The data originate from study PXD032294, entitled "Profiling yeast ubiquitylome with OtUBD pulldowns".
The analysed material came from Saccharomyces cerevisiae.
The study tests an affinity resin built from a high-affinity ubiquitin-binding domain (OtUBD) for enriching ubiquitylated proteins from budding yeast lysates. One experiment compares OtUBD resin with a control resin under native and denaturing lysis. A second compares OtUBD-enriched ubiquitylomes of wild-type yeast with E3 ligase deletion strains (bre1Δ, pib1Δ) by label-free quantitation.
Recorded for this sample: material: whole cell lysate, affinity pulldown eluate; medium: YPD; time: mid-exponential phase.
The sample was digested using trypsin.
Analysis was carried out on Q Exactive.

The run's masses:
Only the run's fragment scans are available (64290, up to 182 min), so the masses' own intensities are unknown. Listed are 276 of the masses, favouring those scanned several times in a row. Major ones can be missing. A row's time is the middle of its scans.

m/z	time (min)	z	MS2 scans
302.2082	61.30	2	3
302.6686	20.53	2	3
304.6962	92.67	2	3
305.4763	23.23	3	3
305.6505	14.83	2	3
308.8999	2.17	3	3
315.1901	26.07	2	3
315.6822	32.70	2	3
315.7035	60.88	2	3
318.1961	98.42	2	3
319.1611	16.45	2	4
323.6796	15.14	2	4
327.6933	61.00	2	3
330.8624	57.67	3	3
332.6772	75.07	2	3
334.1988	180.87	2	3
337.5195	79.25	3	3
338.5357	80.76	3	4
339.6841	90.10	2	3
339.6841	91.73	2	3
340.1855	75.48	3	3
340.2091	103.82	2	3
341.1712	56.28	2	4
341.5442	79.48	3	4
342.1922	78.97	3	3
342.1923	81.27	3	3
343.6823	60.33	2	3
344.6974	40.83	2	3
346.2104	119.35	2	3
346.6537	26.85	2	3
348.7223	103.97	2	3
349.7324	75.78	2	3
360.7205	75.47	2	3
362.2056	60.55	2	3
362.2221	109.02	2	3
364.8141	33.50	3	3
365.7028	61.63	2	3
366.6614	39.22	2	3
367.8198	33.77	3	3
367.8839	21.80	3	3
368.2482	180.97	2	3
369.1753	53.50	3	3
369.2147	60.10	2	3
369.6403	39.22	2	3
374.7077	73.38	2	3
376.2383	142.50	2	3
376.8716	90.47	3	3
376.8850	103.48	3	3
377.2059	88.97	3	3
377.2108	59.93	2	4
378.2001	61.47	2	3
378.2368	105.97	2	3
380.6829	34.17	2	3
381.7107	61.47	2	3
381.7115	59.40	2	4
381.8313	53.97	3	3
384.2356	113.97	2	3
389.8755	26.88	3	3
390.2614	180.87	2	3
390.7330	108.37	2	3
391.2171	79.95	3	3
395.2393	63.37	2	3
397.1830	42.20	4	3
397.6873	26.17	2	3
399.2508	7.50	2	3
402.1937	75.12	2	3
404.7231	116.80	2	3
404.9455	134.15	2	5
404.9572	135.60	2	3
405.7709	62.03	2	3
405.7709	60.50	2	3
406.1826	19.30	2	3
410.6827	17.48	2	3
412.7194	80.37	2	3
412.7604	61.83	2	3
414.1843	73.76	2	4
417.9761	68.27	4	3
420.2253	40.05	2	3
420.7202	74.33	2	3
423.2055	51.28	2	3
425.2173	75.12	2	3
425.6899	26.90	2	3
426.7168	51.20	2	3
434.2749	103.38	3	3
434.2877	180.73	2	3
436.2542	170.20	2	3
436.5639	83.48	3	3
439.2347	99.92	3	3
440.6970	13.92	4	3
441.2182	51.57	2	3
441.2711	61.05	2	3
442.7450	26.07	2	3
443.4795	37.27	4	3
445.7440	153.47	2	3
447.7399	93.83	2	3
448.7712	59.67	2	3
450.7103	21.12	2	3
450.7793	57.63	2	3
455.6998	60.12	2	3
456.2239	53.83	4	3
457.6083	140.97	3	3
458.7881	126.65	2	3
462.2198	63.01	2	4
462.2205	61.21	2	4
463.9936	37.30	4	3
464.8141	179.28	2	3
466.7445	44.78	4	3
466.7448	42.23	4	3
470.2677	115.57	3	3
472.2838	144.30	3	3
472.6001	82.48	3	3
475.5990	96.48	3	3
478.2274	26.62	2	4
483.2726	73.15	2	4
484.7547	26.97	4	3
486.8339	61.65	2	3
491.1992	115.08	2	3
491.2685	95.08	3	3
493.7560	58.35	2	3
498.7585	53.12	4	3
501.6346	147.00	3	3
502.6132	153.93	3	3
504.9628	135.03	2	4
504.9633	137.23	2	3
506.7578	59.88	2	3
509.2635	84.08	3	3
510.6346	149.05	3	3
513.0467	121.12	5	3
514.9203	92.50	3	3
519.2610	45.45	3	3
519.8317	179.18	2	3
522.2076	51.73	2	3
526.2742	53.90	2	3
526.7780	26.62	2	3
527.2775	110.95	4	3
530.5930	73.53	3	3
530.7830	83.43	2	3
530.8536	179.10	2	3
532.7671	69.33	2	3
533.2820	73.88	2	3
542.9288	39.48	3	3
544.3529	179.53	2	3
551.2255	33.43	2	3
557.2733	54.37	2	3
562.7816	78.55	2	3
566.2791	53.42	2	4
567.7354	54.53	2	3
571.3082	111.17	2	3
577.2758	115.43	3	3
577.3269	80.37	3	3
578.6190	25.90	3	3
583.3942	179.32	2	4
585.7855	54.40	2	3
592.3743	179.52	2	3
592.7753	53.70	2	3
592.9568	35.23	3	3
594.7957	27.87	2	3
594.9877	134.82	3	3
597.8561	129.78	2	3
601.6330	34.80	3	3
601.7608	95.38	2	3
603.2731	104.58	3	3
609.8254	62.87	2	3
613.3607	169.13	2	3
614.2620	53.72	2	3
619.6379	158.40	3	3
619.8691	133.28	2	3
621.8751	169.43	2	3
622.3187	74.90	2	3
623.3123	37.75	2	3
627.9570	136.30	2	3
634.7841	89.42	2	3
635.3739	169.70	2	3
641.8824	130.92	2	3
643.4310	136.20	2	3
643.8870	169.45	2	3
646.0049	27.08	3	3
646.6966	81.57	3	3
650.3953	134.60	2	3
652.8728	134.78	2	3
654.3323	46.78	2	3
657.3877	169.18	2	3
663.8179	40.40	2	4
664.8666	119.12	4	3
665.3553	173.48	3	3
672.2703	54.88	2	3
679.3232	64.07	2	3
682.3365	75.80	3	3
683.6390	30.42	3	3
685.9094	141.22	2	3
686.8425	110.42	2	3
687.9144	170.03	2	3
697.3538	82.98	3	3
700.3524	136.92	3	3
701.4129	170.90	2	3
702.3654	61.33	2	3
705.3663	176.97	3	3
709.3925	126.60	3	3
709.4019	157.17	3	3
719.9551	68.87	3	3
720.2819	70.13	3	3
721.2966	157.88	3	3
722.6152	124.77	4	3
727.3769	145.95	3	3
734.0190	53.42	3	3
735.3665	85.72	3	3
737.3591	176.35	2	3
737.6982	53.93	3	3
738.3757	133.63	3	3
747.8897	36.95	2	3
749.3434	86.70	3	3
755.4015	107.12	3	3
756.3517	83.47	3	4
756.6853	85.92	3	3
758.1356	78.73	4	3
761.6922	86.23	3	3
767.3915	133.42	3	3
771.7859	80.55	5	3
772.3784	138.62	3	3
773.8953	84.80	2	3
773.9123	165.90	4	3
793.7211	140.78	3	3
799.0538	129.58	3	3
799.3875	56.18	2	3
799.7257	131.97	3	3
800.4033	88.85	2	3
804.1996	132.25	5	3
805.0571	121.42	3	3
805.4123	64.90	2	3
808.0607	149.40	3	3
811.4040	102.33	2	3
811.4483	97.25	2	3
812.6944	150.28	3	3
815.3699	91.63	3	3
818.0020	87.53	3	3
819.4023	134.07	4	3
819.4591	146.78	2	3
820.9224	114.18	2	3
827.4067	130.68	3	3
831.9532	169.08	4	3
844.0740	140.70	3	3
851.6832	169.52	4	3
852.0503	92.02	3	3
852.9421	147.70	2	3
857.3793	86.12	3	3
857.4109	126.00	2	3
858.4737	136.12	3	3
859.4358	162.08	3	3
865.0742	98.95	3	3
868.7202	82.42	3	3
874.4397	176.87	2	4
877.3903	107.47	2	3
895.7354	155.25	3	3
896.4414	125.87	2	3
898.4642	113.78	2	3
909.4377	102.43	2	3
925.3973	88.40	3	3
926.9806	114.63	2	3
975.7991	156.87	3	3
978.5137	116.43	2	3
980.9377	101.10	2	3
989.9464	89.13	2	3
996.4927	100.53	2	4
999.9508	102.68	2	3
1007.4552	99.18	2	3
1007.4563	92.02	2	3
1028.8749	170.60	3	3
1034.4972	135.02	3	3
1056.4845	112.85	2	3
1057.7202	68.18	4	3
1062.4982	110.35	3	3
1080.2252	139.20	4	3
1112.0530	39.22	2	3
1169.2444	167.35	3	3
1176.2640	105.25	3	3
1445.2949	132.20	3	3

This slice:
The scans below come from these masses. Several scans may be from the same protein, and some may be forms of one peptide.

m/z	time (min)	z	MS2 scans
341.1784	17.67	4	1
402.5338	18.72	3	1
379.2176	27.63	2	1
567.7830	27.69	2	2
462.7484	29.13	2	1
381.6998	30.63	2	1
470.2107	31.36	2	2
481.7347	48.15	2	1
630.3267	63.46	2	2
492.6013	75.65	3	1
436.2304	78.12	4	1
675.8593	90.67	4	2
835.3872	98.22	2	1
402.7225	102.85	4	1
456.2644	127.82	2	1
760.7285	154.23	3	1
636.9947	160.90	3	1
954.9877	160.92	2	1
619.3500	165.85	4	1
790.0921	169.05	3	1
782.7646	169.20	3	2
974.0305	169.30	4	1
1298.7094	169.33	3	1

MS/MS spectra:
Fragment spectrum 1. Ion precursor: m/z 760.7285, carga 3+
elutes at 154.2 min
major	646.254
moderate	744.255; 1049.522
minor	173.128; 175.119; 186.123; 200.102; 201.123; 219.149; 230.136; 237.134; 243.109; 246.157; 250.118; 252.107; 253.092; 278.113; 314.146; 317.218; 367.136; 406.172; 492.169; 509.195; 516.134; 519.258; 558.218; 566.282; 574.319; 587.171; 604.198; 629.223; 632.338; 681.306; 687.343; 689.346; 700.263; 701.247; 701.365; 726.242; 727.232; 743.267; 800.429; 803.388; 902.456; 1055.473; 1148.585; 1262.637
Proposed peptide: NYQILSVAQNVFVNDEQAVK isolated at M+1 (confidence 99%)
Protein: Vacuolar basic amino acid transporter VSB1 (VSB1, P53273)
Assigned peaks:
  250.118 a2+
  278.113 b2+
  314.146 AQN internal
  317.218 y3+
  406.172 b3+
  519.258 b4+
  566.282 y10-NH3++
  574.319 y5+
  632.338 b5+
  687.343 y12-NH3++
  689.346 y6+
  701.365 b6-H2O+
  800.429 b7-H2O+
  803.388 y7+
  902.456 y8+
  1049.522 y9+
  1148.585 y10+
  1262.637 y11+

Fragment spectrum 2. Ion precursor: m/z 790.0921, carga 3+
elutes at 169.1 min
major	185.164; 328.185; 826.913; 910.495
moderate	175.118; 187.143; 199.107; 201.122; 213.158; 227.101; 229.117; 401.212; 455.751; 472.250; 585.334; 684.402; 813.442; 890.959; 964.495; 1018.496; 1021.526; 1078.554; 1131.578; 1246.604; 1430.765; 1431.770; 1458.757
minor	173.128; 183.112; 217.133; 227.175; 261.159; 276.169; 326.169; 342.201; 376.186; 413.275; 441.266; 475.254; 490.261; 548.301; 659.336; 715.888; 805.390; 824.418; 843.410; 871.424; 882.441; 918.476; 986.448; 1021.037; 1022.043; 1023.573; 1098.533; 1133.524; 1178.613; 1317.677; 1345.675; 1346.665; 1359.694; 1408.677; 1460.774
Proposed peptide: VLDLFKPFESFLPEVIAPER + a sodium ion in place of a proton (+21.982 Da) (site open) (confidence 90%)
Protein: Protein transport protein SEC61 (SEC61, P32915)
Assigned peaks:
  175.118 y1+
  185.164 a2+
  199.107 PE-CO internal
  201.122 LD-CO internal
  213.158 b2+
  227.101 PE internal
  229.117 LD internal
  261.159 LF internal
  276.169 FK internal
  326.169 PEV internal
  328.185 b3+
  342.201 LDL internal
  376.186 DLF internal
  401.212 y3+
  413.275 a4+
  441.266 b4+
  455.751 y8++
  472.250 y4+
  585.334 y5+
  684.402 y6+
  813.442 y7+
  826.913 y14++
  882.441 y15-NH3++
  890.959 y15++
  910.495 y8+
  964.495 y16++
  1021.037 y17++
  1023.573 y9+
  1078.554 y18++
  1317.677 a11+
  1345.675 b11+
  1430.765 a12+
  1431.770 a12+ 13C
  1458.757 b12+

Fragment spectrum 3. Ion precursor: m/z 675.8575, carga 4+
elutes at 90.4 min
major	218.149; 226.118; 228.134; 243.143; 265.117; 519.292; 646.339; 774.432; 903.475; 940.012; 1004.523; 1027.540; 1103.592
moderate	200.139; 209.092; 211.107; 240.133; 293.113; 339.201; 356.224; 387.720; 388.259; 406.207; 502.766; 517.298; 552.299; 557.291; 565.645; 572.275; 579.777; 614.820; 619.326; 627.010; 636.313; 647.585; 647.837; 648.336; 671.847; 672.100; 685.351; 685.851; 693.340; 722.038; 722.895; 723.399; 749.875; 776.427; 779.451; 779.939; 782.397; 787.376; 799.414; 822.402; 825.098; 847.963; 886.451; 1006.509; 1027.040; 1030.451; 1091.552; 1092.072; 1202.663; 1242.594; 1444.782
Proposed peptide: INKYESSPSHIELVVTEKEEAVAK (confidence 99%)
Protein: Large ribosomal subunit protein uL22A (RPL17A, P05740) (or a close relative)
Assigned peaks:
  200.139 a2+
  211.107 b2-NH3+
  218.149 y2+
  228.134 b2+
  243.143 NK internal
  265.117 YE-CO internal
  293.113 YE internal
  339.201 b3-NH3+
  356.224 b3+
  387.720 y7++
  388.259 y4+
  406.207 NKY internal
  502.766 y9++
  517.298 y5+
  519.292 b4+
  552.299 y10++
  565.645 y15+++
  572.275 b10++
  627.010 y17+++
  646.339 y6+
  647.585 y23++++
  647.837 y23++++ 13C
  648.336 b5+
  693.340 b12++
  722.895 y13++
  723.399 y13++ 13C
  749.875 b13++
  774.432 y7+
  782.397 y21+++
  799.414 b14++
  822.402 b7+
  825.098 y22+++
  847.963 y15++
  886.451 y8-NH3+
  903.475 y8+
  940.012 y17++
  1004.523 y9+
  1027.040 y19++
  1027.540 y19++ 13C
  1091.552 y20++
  1103.592 y10+
  1202.663 y11+
  1444.782 y13+

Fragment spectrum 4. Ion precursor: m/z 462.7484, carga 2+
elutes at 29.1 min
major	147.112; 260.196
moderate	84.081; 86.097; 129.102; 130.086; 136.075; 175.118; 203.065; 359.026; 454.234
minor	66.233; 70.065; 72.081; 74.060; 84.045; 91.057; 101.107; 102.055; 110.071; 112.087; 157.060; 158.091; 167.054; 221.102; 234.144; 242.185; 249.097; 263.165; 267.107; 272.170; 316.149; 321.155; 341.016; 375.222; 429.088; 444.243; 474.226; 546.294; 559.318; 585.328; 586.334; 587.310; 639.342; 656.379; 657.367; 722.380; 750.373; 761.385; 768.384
Proposed peptide: RETSIYR (confidence 98%)
Protein: Protein transport protein SEC61 (SEC61, P32915)
Assigned peaks:
  74.060 imm T
  84.045 imm E-H2O
  86.097 imm L/I
  102.055 imm E
  112.087 imm R-NH3
  136.075 imm Y
  158.091 y1-NH3+
  175.118 y1+
  321.155 y2-NH3+
  454.234 precursor-NH3++
  474.226 b4+
  559.318 a5+
  587.310 b5+
  639.342 y5+
  722.380 a6+
  750.373 b6+
  768.384 y6+

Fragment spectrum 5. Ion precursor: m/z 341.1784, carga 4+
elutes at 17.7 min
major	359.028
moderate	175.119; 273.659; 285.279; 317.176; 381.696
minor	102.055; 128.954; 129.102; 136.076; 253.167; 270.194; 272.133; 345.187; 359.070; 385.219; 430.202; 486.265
Proposed peptide: LRDTNESTNRR (confidence 99%)
Protein: Endoplasmic reticulum vesicle protein 25 (ERV25, P54837)
Assigned peaks:
  102.055 imm E
  175.119 y1+
  253.167 b2-NH3+
  270.194 b2+
  273.659 y4++
  317.176 y5++
  381.696 y6++
  385.219 b3+
  430.202 y7-NH3++
  486.265 b4+

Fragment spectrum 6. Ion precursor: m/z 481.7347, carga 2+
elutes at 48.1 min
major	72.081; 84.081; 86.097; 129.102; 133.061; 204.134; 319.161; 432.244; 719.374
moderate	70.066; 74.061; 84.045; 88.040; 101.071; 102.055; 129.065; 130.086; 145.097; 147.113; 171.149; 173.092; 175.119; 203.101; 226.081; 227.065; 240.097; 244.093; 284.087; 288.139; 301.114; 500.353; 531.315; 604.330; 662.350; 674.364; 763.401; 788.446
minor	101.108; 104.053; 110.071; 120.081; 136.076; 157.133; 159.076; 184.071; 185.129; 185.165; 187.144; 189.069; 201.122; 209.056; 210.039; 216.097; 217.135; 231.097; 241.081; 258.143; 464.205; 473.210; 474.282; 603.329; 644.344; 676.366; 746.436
Proposed peptide: DQGMVIN(+0.98)GK (confidence 99%)
Protein: Protein transport protein SEC61 (SEC61, P32915)
Assigned peaks:
  72.081 imm V
  84.045 imm Q-NH3
  84.081 imm K-NH3
  86.097 imm L/I
  88.040 a1+
  101.071 imm Q
  101.108 imm K
  104.053 imm M
  129.102 y1-H2O+
  130.086 y1-NH3+
  147.113 y1+
  189.069 GM internal
  204.134 y2+
  216.097 a2+
  226.081 b2-H2O+
  227.065 b2-NH3+
  244.093 b2+
  284.087 b3-NH3+
  288.139 GMV internal
  301.114 b3+
  319.161 y3+
  432.244 y4+
  531.315 y5+
  662.350 y6+
  719.374 y7+

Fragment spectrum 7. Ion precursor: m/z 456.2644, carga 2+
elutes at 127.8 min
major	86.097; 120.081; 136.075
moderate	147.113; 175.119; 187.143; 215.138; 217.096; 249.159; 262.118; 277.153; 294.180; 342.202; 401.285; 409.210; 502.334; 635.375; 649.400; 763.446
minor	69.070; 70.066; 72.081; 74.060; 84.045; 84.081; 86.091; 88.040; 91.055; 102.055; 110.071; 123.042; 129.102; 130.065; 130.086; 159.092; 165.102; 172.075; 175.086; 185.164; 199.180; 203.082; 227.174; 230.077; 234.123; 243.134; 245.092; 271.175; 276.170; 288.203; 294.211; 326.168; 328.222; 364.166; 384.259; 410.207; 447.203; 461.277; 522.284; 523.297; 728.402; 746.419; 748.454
Proposed peptide: YLILDFK (confidence 99%)
Protein: Vacuolar basic amino acid transporter VSB1 (VSB1, P53273)
Assigned peaks:
  84.081 imm K-NH3
  86.097 imm L/I
  88.040 imm D
  120.081 imm F
  129.102 y1-H2O+
  130.086 y1-NH3+
  136.075 imm Y
  147.113 y1+
  199.180 LI-CO internal
  227.174 LI internal
  249.159 a2+
  276.170 y2-H2O+
  277.153 b2+
  294.180 y2+
  342.202 ILD internal
  409.210 y3+
  522.284 y4+
  635.375 y5+
  748.454 y6+

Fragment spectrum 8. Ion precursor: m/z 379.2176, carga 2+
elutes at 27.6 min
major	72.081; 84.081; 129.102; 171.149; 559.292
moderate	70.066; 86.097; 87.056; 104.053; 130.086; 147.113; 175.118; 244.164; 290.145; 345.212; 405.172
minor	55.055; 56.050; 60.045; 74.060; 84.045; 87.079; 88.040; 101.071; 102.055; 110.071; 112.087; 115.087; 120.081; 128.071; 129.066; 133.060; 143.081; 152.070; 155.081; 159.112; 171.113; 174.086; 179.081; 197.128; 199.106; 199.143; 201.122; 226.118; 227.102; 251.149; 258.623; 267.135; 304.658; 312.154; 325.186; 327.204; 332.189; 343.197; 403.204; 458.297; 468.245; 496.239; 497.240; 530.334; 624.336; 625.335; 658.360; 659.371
Proposed peptide: VVGVNNR (confidence 90%)
Protein: Multifunctional tryptophan biosynthesis protein (TRP3, P00937)
Assigned peaks:
  72.081 imm V
  87.056 imm N
  112.087 imm R-NH3
  171.149 a2+
  175.118 y1+
  199.143 b2+
  403.204 y3+
  559.292 y5+
  658.360 y6+

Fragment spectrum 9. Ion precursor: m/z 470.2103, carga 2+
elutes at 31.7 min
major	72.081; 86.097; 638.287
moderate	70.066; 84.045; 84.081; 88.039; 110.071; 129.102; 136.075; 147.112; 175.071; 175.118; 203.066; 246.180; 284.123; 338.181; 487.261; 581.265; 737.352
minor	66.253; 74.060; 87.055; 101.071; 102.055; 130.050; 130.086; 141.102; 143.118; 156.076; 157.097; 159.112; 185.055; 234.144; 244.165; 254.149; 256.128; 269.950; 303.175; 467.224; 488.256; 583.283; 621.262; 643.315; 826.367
Proposed peptide: DSVGNEYR (confidence 99%)
Protein: Endoplasmic reticulum vesicle protein 25 (ERV25, P54837)
Assigned peaks:
  72.081 imm V
  84.045 imm E-H2O
  87.055 imm N
  88.039 a1+
  102.055 imm E
  129.102 VG-CO internal
  136.075 imm Y
  157.097 VG internal
  175.071 a2+
  175.118 y1+
  185.055 b2-H2O+
  203.066 b2+
  284.123 b3-H2O+
  338.181 y2+
  467.224 y3+
  581.265 y4+
  621.262 y5-NH3+
  638.287 y5+
  737.352 y6+

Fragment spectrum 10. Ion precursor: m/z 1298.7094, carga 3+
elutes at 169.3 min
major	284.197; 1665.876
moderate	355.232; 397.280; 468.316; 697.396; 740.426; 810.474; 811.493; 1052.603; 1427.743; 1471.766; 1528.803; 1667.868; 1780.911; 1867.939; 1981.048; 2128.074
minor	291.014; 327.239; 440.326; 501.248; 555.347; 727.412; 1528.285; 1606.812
Proposed peptide: AVIIASQGVLSPAFNALLFLSDPESGKDIELPTQPVR isolated at M+1 (confidence 85%)
Protein: Ubiquitin-binding protein CUE5 (CUE5, Q08412)
Assigned peaks:
  284.197 b3+
  397.280 b4+
  468.316 b5+
  555.347 b6+
  697.396 y6+
  740.426 b8+
  810.474 y7+
  1052.603 y9+
  1427.743 y26++
  1665.876 y15+
  1780.911 y16+
  1867.939 y17+
  2128.074 y19+

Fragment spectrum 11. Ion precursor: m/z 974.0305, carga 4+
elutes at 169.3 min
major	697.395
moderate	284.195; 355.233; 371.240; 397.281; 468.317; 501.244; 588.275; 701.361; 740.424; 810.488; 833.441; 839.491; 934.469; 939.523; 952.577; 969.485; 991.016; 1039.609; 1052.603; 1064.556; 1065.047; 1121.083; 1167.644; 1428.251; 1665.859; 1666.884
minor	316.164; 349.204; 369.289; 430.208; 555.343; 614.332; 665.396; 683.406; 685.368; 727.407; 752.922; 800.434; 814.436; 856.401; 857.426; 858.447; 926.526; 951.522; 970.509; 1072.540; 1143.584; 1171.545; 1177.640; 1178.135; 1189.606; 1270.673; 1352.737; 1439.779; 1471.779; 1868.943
Proposed peptide: AVIIASQGVLSPAFNALLFLSDPESGKDIELPTQPVR (confidence 99%)
Protein: Ubiquitin-binding protein CUE5 (CUE5, Q08412)
Assigned peaks:
  284.195 b3+
  316.164 PAF internal
  349.204 y6++
  371.240 y3+
  397.281 b4+
  430.208 PAFN internal
  468.317 b5+
  501.244 PAFNA internal
  555.343 b6+
  614.332 PAFNAL internal
  665.396 b7-H2O+
  683.406 b7+
  697.395 y6+
  740.424 b8+
  810.488 y7+
  833.441 y15++
  839.491 b9+
  934.469 y17++
  939.523 y8+
  952.577 b10+
  991.016 y18++
  1039.609 b11+
  1052.603 y9+
  1064.556 y19++
  1121.083 y20++
  1167.644 y10+
  1177.640 y21++
  1178.135 y21++ 13C
  1352.737 y12+
  1439.779 y13+
  1665.859 y15+

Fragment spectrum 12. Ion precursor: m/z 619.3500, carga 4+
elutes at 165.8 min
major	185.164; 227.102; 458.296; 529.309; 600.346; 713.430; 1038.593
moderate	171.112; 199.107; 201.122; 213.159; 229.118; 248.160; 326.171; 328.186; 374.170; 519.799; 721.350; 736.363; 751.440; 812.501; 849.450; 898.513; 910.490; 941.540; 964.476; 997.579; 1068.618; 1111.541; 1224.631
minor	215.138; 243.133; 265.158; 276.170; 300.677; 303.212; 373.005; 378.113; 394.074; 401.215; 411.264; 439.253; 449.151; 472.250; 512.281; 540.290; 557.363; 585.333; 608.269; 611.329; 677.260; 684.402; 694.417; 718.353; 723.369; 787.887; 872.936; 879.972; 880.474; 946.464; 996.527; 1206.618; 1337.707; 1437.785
Against scan 2, this peptide measures about 106.12 Da heavier. Recurring here: scan 2's b2+ and b3+. Moved by the same mass, divided by the ion's charge: that scan's y14++ to 879.972 (y15++ here).
Proposed peptide: VLDLFKPFESFLPEVIAPERK (confidence 99%)
Protein: Protein transport protein SEC61 (SEC61, P32915)
Assigned peaks:
  185.164 a2+
  199.107 PE-CO internal
  201.122 LD-CO internal
  213.159 b2+
  227.102 PE internal
  229.118 LD internal
  265.158 y4++
  276.170 FK internal
  300.677 y5++
  303.212 y2+
  326.171 PEV internal
  328.186 b3+
  374.170 PFE internal
  439.253 LPEV internal
  512.281 y4-NH3+
  519.799 y9++
  529.309 y4+
  600.346 y5+
  608.269 PFESF internal
  713.430 y6+
  721.350 PFESFL internal
  812.501 y7+
  879.972 y15++
  880.474 y15++ 13C
  941.540 y8+
  1038.593 y9+
Likely co-fragmented peptide: LGLEDC(+45.99)LAVFGHVPITK (3+, m/z 619.99): b2+ 171.112, y2+ 248.160, y4+ 458.296, y5+ 557.363, b6+ 677.260, y7+ 751.440, y8+ 898.513, y9+ 997.579, y10+ 1068.618

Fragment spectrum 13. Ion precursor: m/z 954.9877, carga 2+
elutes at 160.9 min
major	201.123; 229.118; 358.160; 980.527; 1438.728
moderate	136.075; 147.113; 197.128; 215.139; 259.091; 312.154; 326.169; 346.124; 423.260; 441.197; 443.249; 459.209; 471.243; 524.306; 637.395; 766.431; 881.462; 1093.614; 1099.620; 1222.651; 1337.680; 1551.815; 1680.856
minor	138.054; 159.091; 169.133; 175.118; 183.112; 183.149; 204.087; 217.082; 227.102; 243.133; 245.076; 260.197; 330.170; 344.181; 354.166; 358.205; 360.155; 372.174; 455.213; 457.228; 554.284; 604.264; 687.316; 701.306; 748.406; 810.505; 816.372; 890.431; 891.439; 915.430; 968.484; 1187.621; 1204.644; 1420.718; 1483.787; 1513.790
Proposed peptide: VEEITDEIVDELTYLK (confidence 99%)
Protein: Endoplasmic reticulum vesicle protein 25 (ERV25, P54837)
Assigned peaks:
  136.075 imm Y
  147.113 y1+
  197.128 IT-H2O internal
  201.123 a2+
  215.139 IT internal
  217.082 TD internal
  229.118 b2+
  243.133 EI internal
  245.076 DE internal
  259.091 EE internal
  260.197 y2+
  326.169 EIT-H2O internal
  330.170 a3+
  344.181 EIT internal
  346.124 TDE internal
  354.166 EEI-H2O internal
  358.160 b3+
  372.174 EEI internal
  423.260 y3+
  443.249 a4+
  457.228 DEIV internal
  459.209 EITD internal
  471.243 b4+
  524.306 y4+
  554.284 b5-H2O+
  637.395 y5+
  687.316 b6+
  766.431 y6+
  881.462 y7+
  980.527 y8+
  1093.614 y9+
  1204.644 y10-H2O+
  1222.651 y10+
  1337.680 y11+
  1420.718 y12-H2O+
  1438.728 y12+
  1551.815 y13+
  1680.856 y14+

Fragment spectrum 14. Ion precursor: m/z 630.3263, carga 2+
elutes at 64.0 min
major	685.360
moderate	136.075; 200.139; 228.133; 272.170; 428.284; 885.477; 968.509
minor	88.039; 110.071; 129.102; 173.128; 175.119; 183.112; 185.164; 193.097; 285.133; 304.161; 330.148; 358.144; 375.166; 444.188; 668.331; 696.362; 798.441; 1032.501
Proposed peptide: NLM(+15.99)SLPTNTPR (confidence 99%)
Protein: Vacuolar basic amino acid transporter VSB1 (VSB1, P53273)
Assigned peaks:
  175.119 y1+
  200.139 a2+
  228.133 b2+
  272.170 y2+
  358.144 b3-NH3+
  375.166 b3+
  444.188 b4-H2O+
  668.331 y6-NH3+
  685.360 y6+
  798.441 y7+
  885.477 y8+
  968.509 y9-CH4SO+
  1032.501 y9+

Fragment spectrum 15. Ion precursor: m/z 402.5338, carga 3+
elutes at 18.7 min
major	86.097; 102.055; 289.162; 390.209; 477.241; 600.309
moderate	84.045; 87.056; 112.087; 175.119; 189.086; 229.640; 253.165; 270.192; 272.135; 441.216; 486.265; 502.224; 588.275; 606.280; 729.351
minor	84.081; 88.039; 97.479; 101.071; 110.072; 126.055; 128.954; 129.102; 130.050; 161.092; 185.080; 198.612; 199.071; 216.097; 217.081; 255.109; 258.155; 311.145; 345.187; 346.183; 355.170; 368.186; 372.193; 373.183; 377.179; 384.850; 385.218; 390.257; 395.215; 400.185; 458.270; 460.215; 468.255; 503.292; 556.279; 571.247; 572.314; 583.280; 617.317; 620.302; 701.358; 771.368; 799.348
Relative to scan 5, this peptide measures about 156.10 Da lighter. The peaks in common include that scan's b2+, b3+, b4+ and y1+.
Proposed peptide: LRDTNESTNR (confidence 99%)
Protein: Endoplasmic reticulum vesicle protein 25 (ERV25, P54837)
Assigned peaks:
  84.045 imm E-H2O
  86.097 imm L/I
  87.056 imm N
  88.039 imm D
  102.055 imm E
  112.087 imm R-NH3
  161.092 ST-CO internal
  175.119 y1+
  189.086 ST internal
  199.071 DT-H2O internal
  216.097 TN internal
  217.081 DT internal
  253.165 b2-NH3+
  270.192 b2+
  272.135 y2-NH3+
  289.162 y2+
  373.183 y3-NH3+
  385.218 b3+
  390.209 y3+
  400.185 b7-NH3++
  458.270 a4+
  460.215 y4-NH3+
  468.255 b4-H2O+
  477.241 y4+
  486.265 b4+
  572.314 a5+
  583.280 b5-NH3+
  588.275 y5-H2O+
  600.309 b5+
  606.280 y5+
  701.358 a6+
  729.351 b6+

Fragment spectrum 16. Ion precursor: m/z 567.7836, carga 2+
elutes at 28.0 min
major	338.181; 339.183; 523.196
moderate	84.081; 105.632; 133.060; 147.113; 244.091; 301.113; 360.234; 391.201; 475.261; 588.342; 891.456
Against scan 6, this peptide measures about 172.10 Da heavier. Shared peaks include scan 6's b2+ and b3+. Shifted by that mass: that scan's y7+ to 891.456 (y8+ here).
Proposed peptide: DQGM(+15.99)VIN(+0.98)GKR (confidence 99%)
Protein: Protein transport protein SEC61 (SEC61, P32915)
Assigned peaks:
  84.081 imm K-NH3
  244.091 b2+
  301.113 b3+
  360.234 y3+
  475.261 y4+
  588.342 y5+
  891.456 y8+

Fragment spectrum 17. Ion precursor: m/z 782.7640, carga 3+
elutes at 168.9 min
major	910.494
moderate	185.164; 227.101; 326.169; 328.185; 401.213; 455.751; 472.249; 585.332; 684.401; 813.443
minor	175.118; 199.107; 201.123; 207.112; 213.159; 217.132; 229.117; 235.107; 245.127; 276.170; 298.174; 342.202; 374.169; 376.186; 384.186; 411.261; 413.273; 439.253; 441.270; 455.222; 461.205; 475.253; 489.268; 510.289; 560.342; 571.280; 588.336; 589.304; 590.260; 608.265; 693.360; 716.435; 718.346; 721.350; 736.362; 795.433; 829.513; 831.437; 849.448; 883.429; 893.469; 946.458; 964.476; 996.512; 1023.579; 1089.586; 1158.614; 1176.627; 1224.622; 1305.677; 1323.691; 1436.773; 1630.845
Compared with scan 2, the neutral mass is about 21.98 Da lighter. Recurring here: that scan's y3+, y4+, y5+, y6+, y7+, y8+, y8++ and y9+. Shifted by that mass: that scan's b11+ to 1323.691, b12+ to 1436.773.
Proposed peptide: VLDLFKPFESFLPEVIAPER (confidence 99%)
Protein: Protein transport protein SEC61 (SEC61, P32915)
Assigned peaks:
  175.118 y1+
  185.164 a2+
  199.107 PE-CO internal
  201.123 LD-CO internal
  207.112 SF-CO internal
  213.159 b2+
  217.132 PF-CO internal
  227.101 PE internal
  229.117 LD internal
  235.107 SF internal
  245.127 PF internal
  276.170 FK internal
  326.169 PEV internal
  328.185 b3+
  342.202 LDL internal
  374.169 PFE internal
  376.186 DLF internal
  384.186 y3-NH3+
  401.213 y3+
  413.273 a4+
  439.253 LPEV internal
  441.270 b4+
  455.222 y4-NH3+
  455.751 y8++
  472.249 y4+
  489.268 LDLF internal
  510.289 PEVIA internal
  560.342 a5+
  585.332 y5+
  588.336 b5+
  608.265 PFESF internal
  684.401 y6+
  716.435 b6+
  721.350 PFESFL internal
  795.433 y7-H2O+
  813.443 y7+
  893.469 y8-NH3+
  910.494 y8+
  1023.579 y9+
  1089.586 b9+
  1158.614 b10-H2O+
  1176.627 b10+
  1305.677 b11-H2O+
  1323.691 b11+
  1436.773 b12+
  1630.845 y14+

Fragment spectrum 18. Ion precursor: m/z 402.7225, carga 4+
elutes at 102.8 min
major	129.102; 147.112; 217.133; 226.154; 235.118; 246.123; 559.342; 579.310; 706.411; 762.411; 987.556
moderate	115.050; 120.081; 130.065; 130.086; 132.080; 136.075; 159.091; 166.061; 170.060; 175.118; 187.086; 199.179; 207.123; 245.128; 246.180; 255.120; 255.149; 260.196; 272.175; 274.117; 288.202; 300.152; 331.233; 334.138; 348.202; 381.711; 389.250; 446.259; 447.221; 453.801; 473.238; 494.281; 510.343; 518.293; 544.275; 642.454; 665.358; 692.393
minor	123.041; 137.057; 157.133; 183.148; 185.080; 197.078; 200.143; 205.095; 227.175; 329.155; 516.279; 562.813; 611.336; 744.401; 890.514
Proposed peptide: SWLPHPKPFETLR (confidence 99%)
Protein: Kelch repeat-containing protein 3 (KEL3, Q08979)
Assigned peaks:
  120.081 imm F
  159.091 imm W
  175.118 y1+
  246.123 a2+
  274.117 b2+
  288.202 y2+
  348.202 LPH internal
  381.711 y6++
  389.250 y3+
  494.281 y8++
  518.293 y4+
  562.813 y9++
  611.336 y10++
  665.358 y5+
  744.401 y6-H2O+
  762.411 y6+
  890.514 y7+
  987.556 y8+

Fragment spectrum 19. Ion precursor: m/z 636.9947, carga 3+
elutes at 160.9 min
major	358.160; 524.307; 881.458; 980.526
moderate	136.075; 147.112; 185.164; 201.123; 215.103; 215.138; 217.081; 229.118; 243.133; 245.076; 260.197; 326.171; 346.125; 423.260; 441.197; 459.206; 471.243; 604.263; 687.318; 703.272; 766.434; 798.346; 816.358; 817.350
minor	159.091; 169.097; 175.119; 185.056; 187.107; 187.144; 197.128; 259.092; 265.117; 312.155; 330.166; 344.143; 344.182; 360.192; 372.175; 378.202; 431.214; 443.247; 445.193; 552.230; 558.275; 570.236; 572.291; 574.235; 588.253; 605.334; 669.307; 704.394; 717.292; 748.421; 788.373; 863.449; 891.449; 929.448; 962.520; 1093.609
The same neutral mass as scan 13, at another charge and at about the same time. Recurring here: scan 13's y1+, y2+, y3+, y4+, y6+, y7+, y8+ and y9+.
Proposed peptide: VEEITDEIVDELTYLK (confidence 99%)
Protein: Endoplasmic reticulum vesicle protein 25 (ERV25, P54837)
Assigned peaks:
  136.075 imm Y
  147.112 y1+
  187.107 VD-CO internal
  187.144 IT-CO internal
  197.128 IT-H2O internal
  201.123 a2+
  215.103 VD internal
  215.138 IT internal
  217.081 TD internal
  229.118 b2+
  243.133 EI internal
  245.076 DE internal
  259.092 EE internal
  260.197 y2+
  265.117 TY internal
  326.171 EIT-H2O internal
  330.166 a3+
  344.143 VDE internal
  344.182 EIT internal
  346.125 TDE internal
  358.160 b3+
  360.192 LTY-H2O internal
  372.175 EEI internal
  378.202 LTY internal
  423.260 y3+
  443.247 a4+
  459.206 EITD internal
  471.243 b4+
  524.307 y4+
  572.291 b5+
  669.307 b6-H2O+
  687.318 b6+
  748.421 y6-H2O+
  766.434 y6+
  798.346 b7-H2O+
  816.358 b7+
  863.449 y7-H2O+
  881.458 y7+
  929.448 b8+
  962.520 y8-H2O+
  980.526 y8+
  1093.609 y9+

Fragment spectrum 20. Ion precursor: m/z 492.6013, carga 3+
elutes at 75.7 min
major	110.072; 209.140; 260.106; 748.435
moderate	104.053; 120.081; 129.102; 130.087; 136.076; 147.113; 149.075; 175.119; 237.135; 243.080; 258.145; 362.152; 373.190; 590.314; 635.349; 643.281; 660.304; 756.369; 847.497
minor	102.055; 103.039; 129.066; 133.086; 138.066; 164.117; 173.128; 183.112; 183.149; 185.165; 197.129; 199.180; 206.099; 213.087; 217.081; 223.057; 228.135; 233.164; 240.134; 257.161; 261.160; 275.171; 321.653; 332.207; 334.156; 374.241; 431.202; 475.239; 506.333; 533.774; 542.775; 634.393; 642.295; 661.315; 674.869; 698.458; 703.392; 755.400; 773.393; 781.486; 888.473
Proposed peptide: QYRPDIISEVQK (confidence 99%)
Protein: Vacuolar basic amino acid transporter VSB1 (VSB1, P53273)
Assigned peaks:
  102.055 imm E
  129.102 y1-H2O+
  130.087 y1-NH3+
  136.076 imm Y
  147.113 y1+
  257.161 y2-H2O+
  258.145 y2-NH3+
  275.171 y2+
  321.653 b5-H2O++
  374.241 y3+
  431.202 b3-NH3+
  542.775 b9-H2O++
  590.314 y5+
  642.295 b5-H2O+
  643.281 b5-NH3+
  660.304 b5+
  703.392 y6+
  756.369 b6-NH3+
  773.393 b6+

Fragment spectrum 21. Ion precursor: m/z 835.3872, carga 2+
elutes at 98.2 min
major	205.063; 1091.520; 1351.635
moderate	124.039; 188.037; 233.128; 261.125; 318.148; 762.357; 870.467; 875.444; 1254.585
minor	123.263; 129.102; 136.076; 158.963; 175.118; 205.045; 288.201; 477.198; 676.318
Proposed peptide: no confident match
Some peaks fit a peptide that may have been co-isolated: GM(+15.99)IPYSEISEEEIR (2+, m/z 834.89): y1+ 175.118, b2+ 205.063, y2+ 288.201, b3+ 318.148, y7+ 875.444, y9+ 1091.520, y10+ 1254.585, y11+ 1351.635

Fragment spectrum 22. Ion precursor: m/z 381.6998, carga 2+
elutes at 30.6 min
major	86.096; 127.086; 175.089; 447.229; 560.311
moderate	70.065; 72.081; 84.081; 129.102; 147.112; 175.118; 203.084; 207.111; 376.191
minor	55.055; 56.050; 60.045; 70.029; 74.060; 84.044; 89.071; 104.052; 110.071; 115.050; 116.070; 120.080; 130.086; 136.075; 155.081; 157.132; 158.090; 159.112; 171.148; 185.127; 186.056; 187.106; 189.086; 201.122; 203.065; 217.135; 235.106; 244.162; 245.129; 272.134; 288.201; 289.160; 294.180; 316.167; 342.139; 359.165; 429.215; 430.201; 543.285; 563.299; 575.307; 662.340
Proposed peptide: AMLASNR (confidence 99%)
Protein: Protein transport protein SEC61 (SEC61, P32915)
Assigned peaks:
  60.045 imm S
  86.096 imm L/I
  104.052 imm M
  157.132 LA-CO internal
  158.090 y1-NH3+
  175.089 a2+
  175.118 y1+
  185.127 LA internal
  203.084 b2+
  217.135 ML-CO internal
  245.129 ML internal
  272.134 y2-NH3+
  289.160 y2+
  316.167 b3+
  359.165 y3-NH3+
  376.191 y3+
  429.215 y4-H2O+
  430.201 y4-NH3+
  447.229 y4+
  543.285 y5-NH3+
  560.311 y5+

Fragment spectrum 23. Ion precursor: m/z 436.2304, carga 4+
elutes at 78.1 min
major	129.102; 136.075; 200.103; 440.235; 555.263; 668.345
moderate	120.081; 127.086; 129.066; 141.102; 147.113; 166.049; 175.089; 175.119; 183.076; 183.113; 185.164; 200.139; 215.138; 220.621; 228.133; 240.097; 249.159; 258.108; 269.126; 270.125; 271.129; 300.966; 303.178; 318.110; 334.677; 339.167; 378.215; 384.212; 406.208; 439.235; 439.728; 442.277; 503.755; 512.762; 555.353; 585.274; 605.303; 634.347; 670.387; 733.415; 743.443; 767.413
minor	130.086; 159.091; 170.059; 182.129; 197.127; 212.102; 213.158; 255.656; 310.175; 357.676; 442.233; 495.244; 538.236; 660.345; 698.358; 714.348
Proposed peptide: AQK(+114.04)YLEQVLDHQR (confidence 90%)
Protein: Large ribosomal subunit protein uL22A (RPL17A, P05740)
Assigned peaks:
  136.075 imm Y
  175.119 y1+
  183.076 b2-NH3+
  185.164 VL-CO internal
  200.103 b2+
  200.139 QV-CO internal
  213.158 VL internal
  220.621 y3++
  228.133 QV internal
  240.097 EQ-H2O internal
  258.108 EQ internal
  269.126 y4-H2O++
  303.178 y2+
  334.677 y5++
  378.215 K(+114.04)Y-CO internal
  384.212 y6++
  406.208 K(+114.04)Y internal
  439.235 y7-H2O++
  439.728 y7-NH3++
  440.235 y3+
  503.755 y8-H2O++
  512.762 y8++
  538.236 y4-NH3+
  555.263 y4+
  605.303 b4+
  668.345 y5+
  767.413 y6+

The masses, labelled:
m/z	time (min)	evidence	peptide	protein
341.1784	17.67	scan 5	LRDTNESTNRR	ERV25
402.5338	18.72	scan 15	LRDTNESTNR	ERV25
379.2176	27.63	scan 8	VVGVNNR	TRP3
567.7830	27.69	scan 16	DQGM(+15.99)VIN(+0.98)GKR	SEC61
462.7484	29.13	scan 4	RETSIYR	SEC61
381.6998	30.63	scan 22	AMLASNR	SEC61
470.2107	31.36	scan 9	DSVGNEYR	ERV25
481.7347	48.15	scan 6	DQGMVIN(+0.98)GK	SEC61
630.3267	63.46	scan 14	NLM(+15.99)SLPTNTPR	VSB1
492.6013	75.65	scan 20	QYRPDIISEVQK	VSB1
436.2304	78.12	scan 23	AQK(+114.04)YLEQVLDHQR	RPL17A
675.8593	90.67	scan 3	INKYESSPSHIELVVTEKEEAVAK	RPL17A (or a close relative)
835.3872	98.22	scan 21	unknown	-
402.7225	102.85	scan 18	SWLPHPKPFETLR	KEL3
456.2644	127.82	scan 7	YLILDFK	VSB1
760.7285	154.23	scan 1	NYQILSVAQNVFVNDEQAVK isolated at M+1	VSB1
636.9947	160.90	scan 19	VEEITDEIVDELTYLK	ERV25
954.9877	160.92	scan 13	VEEITDEIVDELTYLK	ERV25
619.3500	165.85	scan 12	VLDLFKPFESFLPEVIAPERK	SEC61
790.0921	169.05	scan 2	VLDLFKPFESFLPEVIAPER, carrying a sodium ion in place of a proton (+21.982 Da) at an undetermined site	SEC61
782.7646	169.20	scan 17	VLDLFKPFESFLPEVIAPER	SEC61
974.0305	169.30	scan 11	AVIIASQGVLSPAFNALLFLSDPESGKDIELPTQPVR	CUE5
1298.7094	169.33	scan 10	AVIIASQGVLSPAFNALLFLSDPESGKDIELPTQPVR isolated at M+1	CUE5

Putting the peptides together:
- Scans 1, 7, 14 and 20: 4 peptides of Vacuolar basic amino acid transporter VSB1 (VSB1, P53273). These scans cover residues 709-715, 839-869 and 891-902 of its 1036 residues.
- Scans 2, 4, 6, 12, 16, 17 and 22: 6 peptides of Protein transport protein SEC61 (SEC61, P32915). These scans cover residues 6-26, 68-74 and 397-412 of its 480 residues.
- Scans 3 and 23: 2 peptides of Large ribosomal subunit protein uL22A (RPL17A, P05740). These scans cover residues 44-56 and 136-159 of its 184 residues. 1 of the peptides could also come from a close relative.
- Scans 5, 9, 13, 15 and 19: 4 peptides of Endoplasmic reticulum vesicle protein 25 (ERV25, P54837). These scans cover residues 68-75, 147-162 and 168-178 of its 211 residues.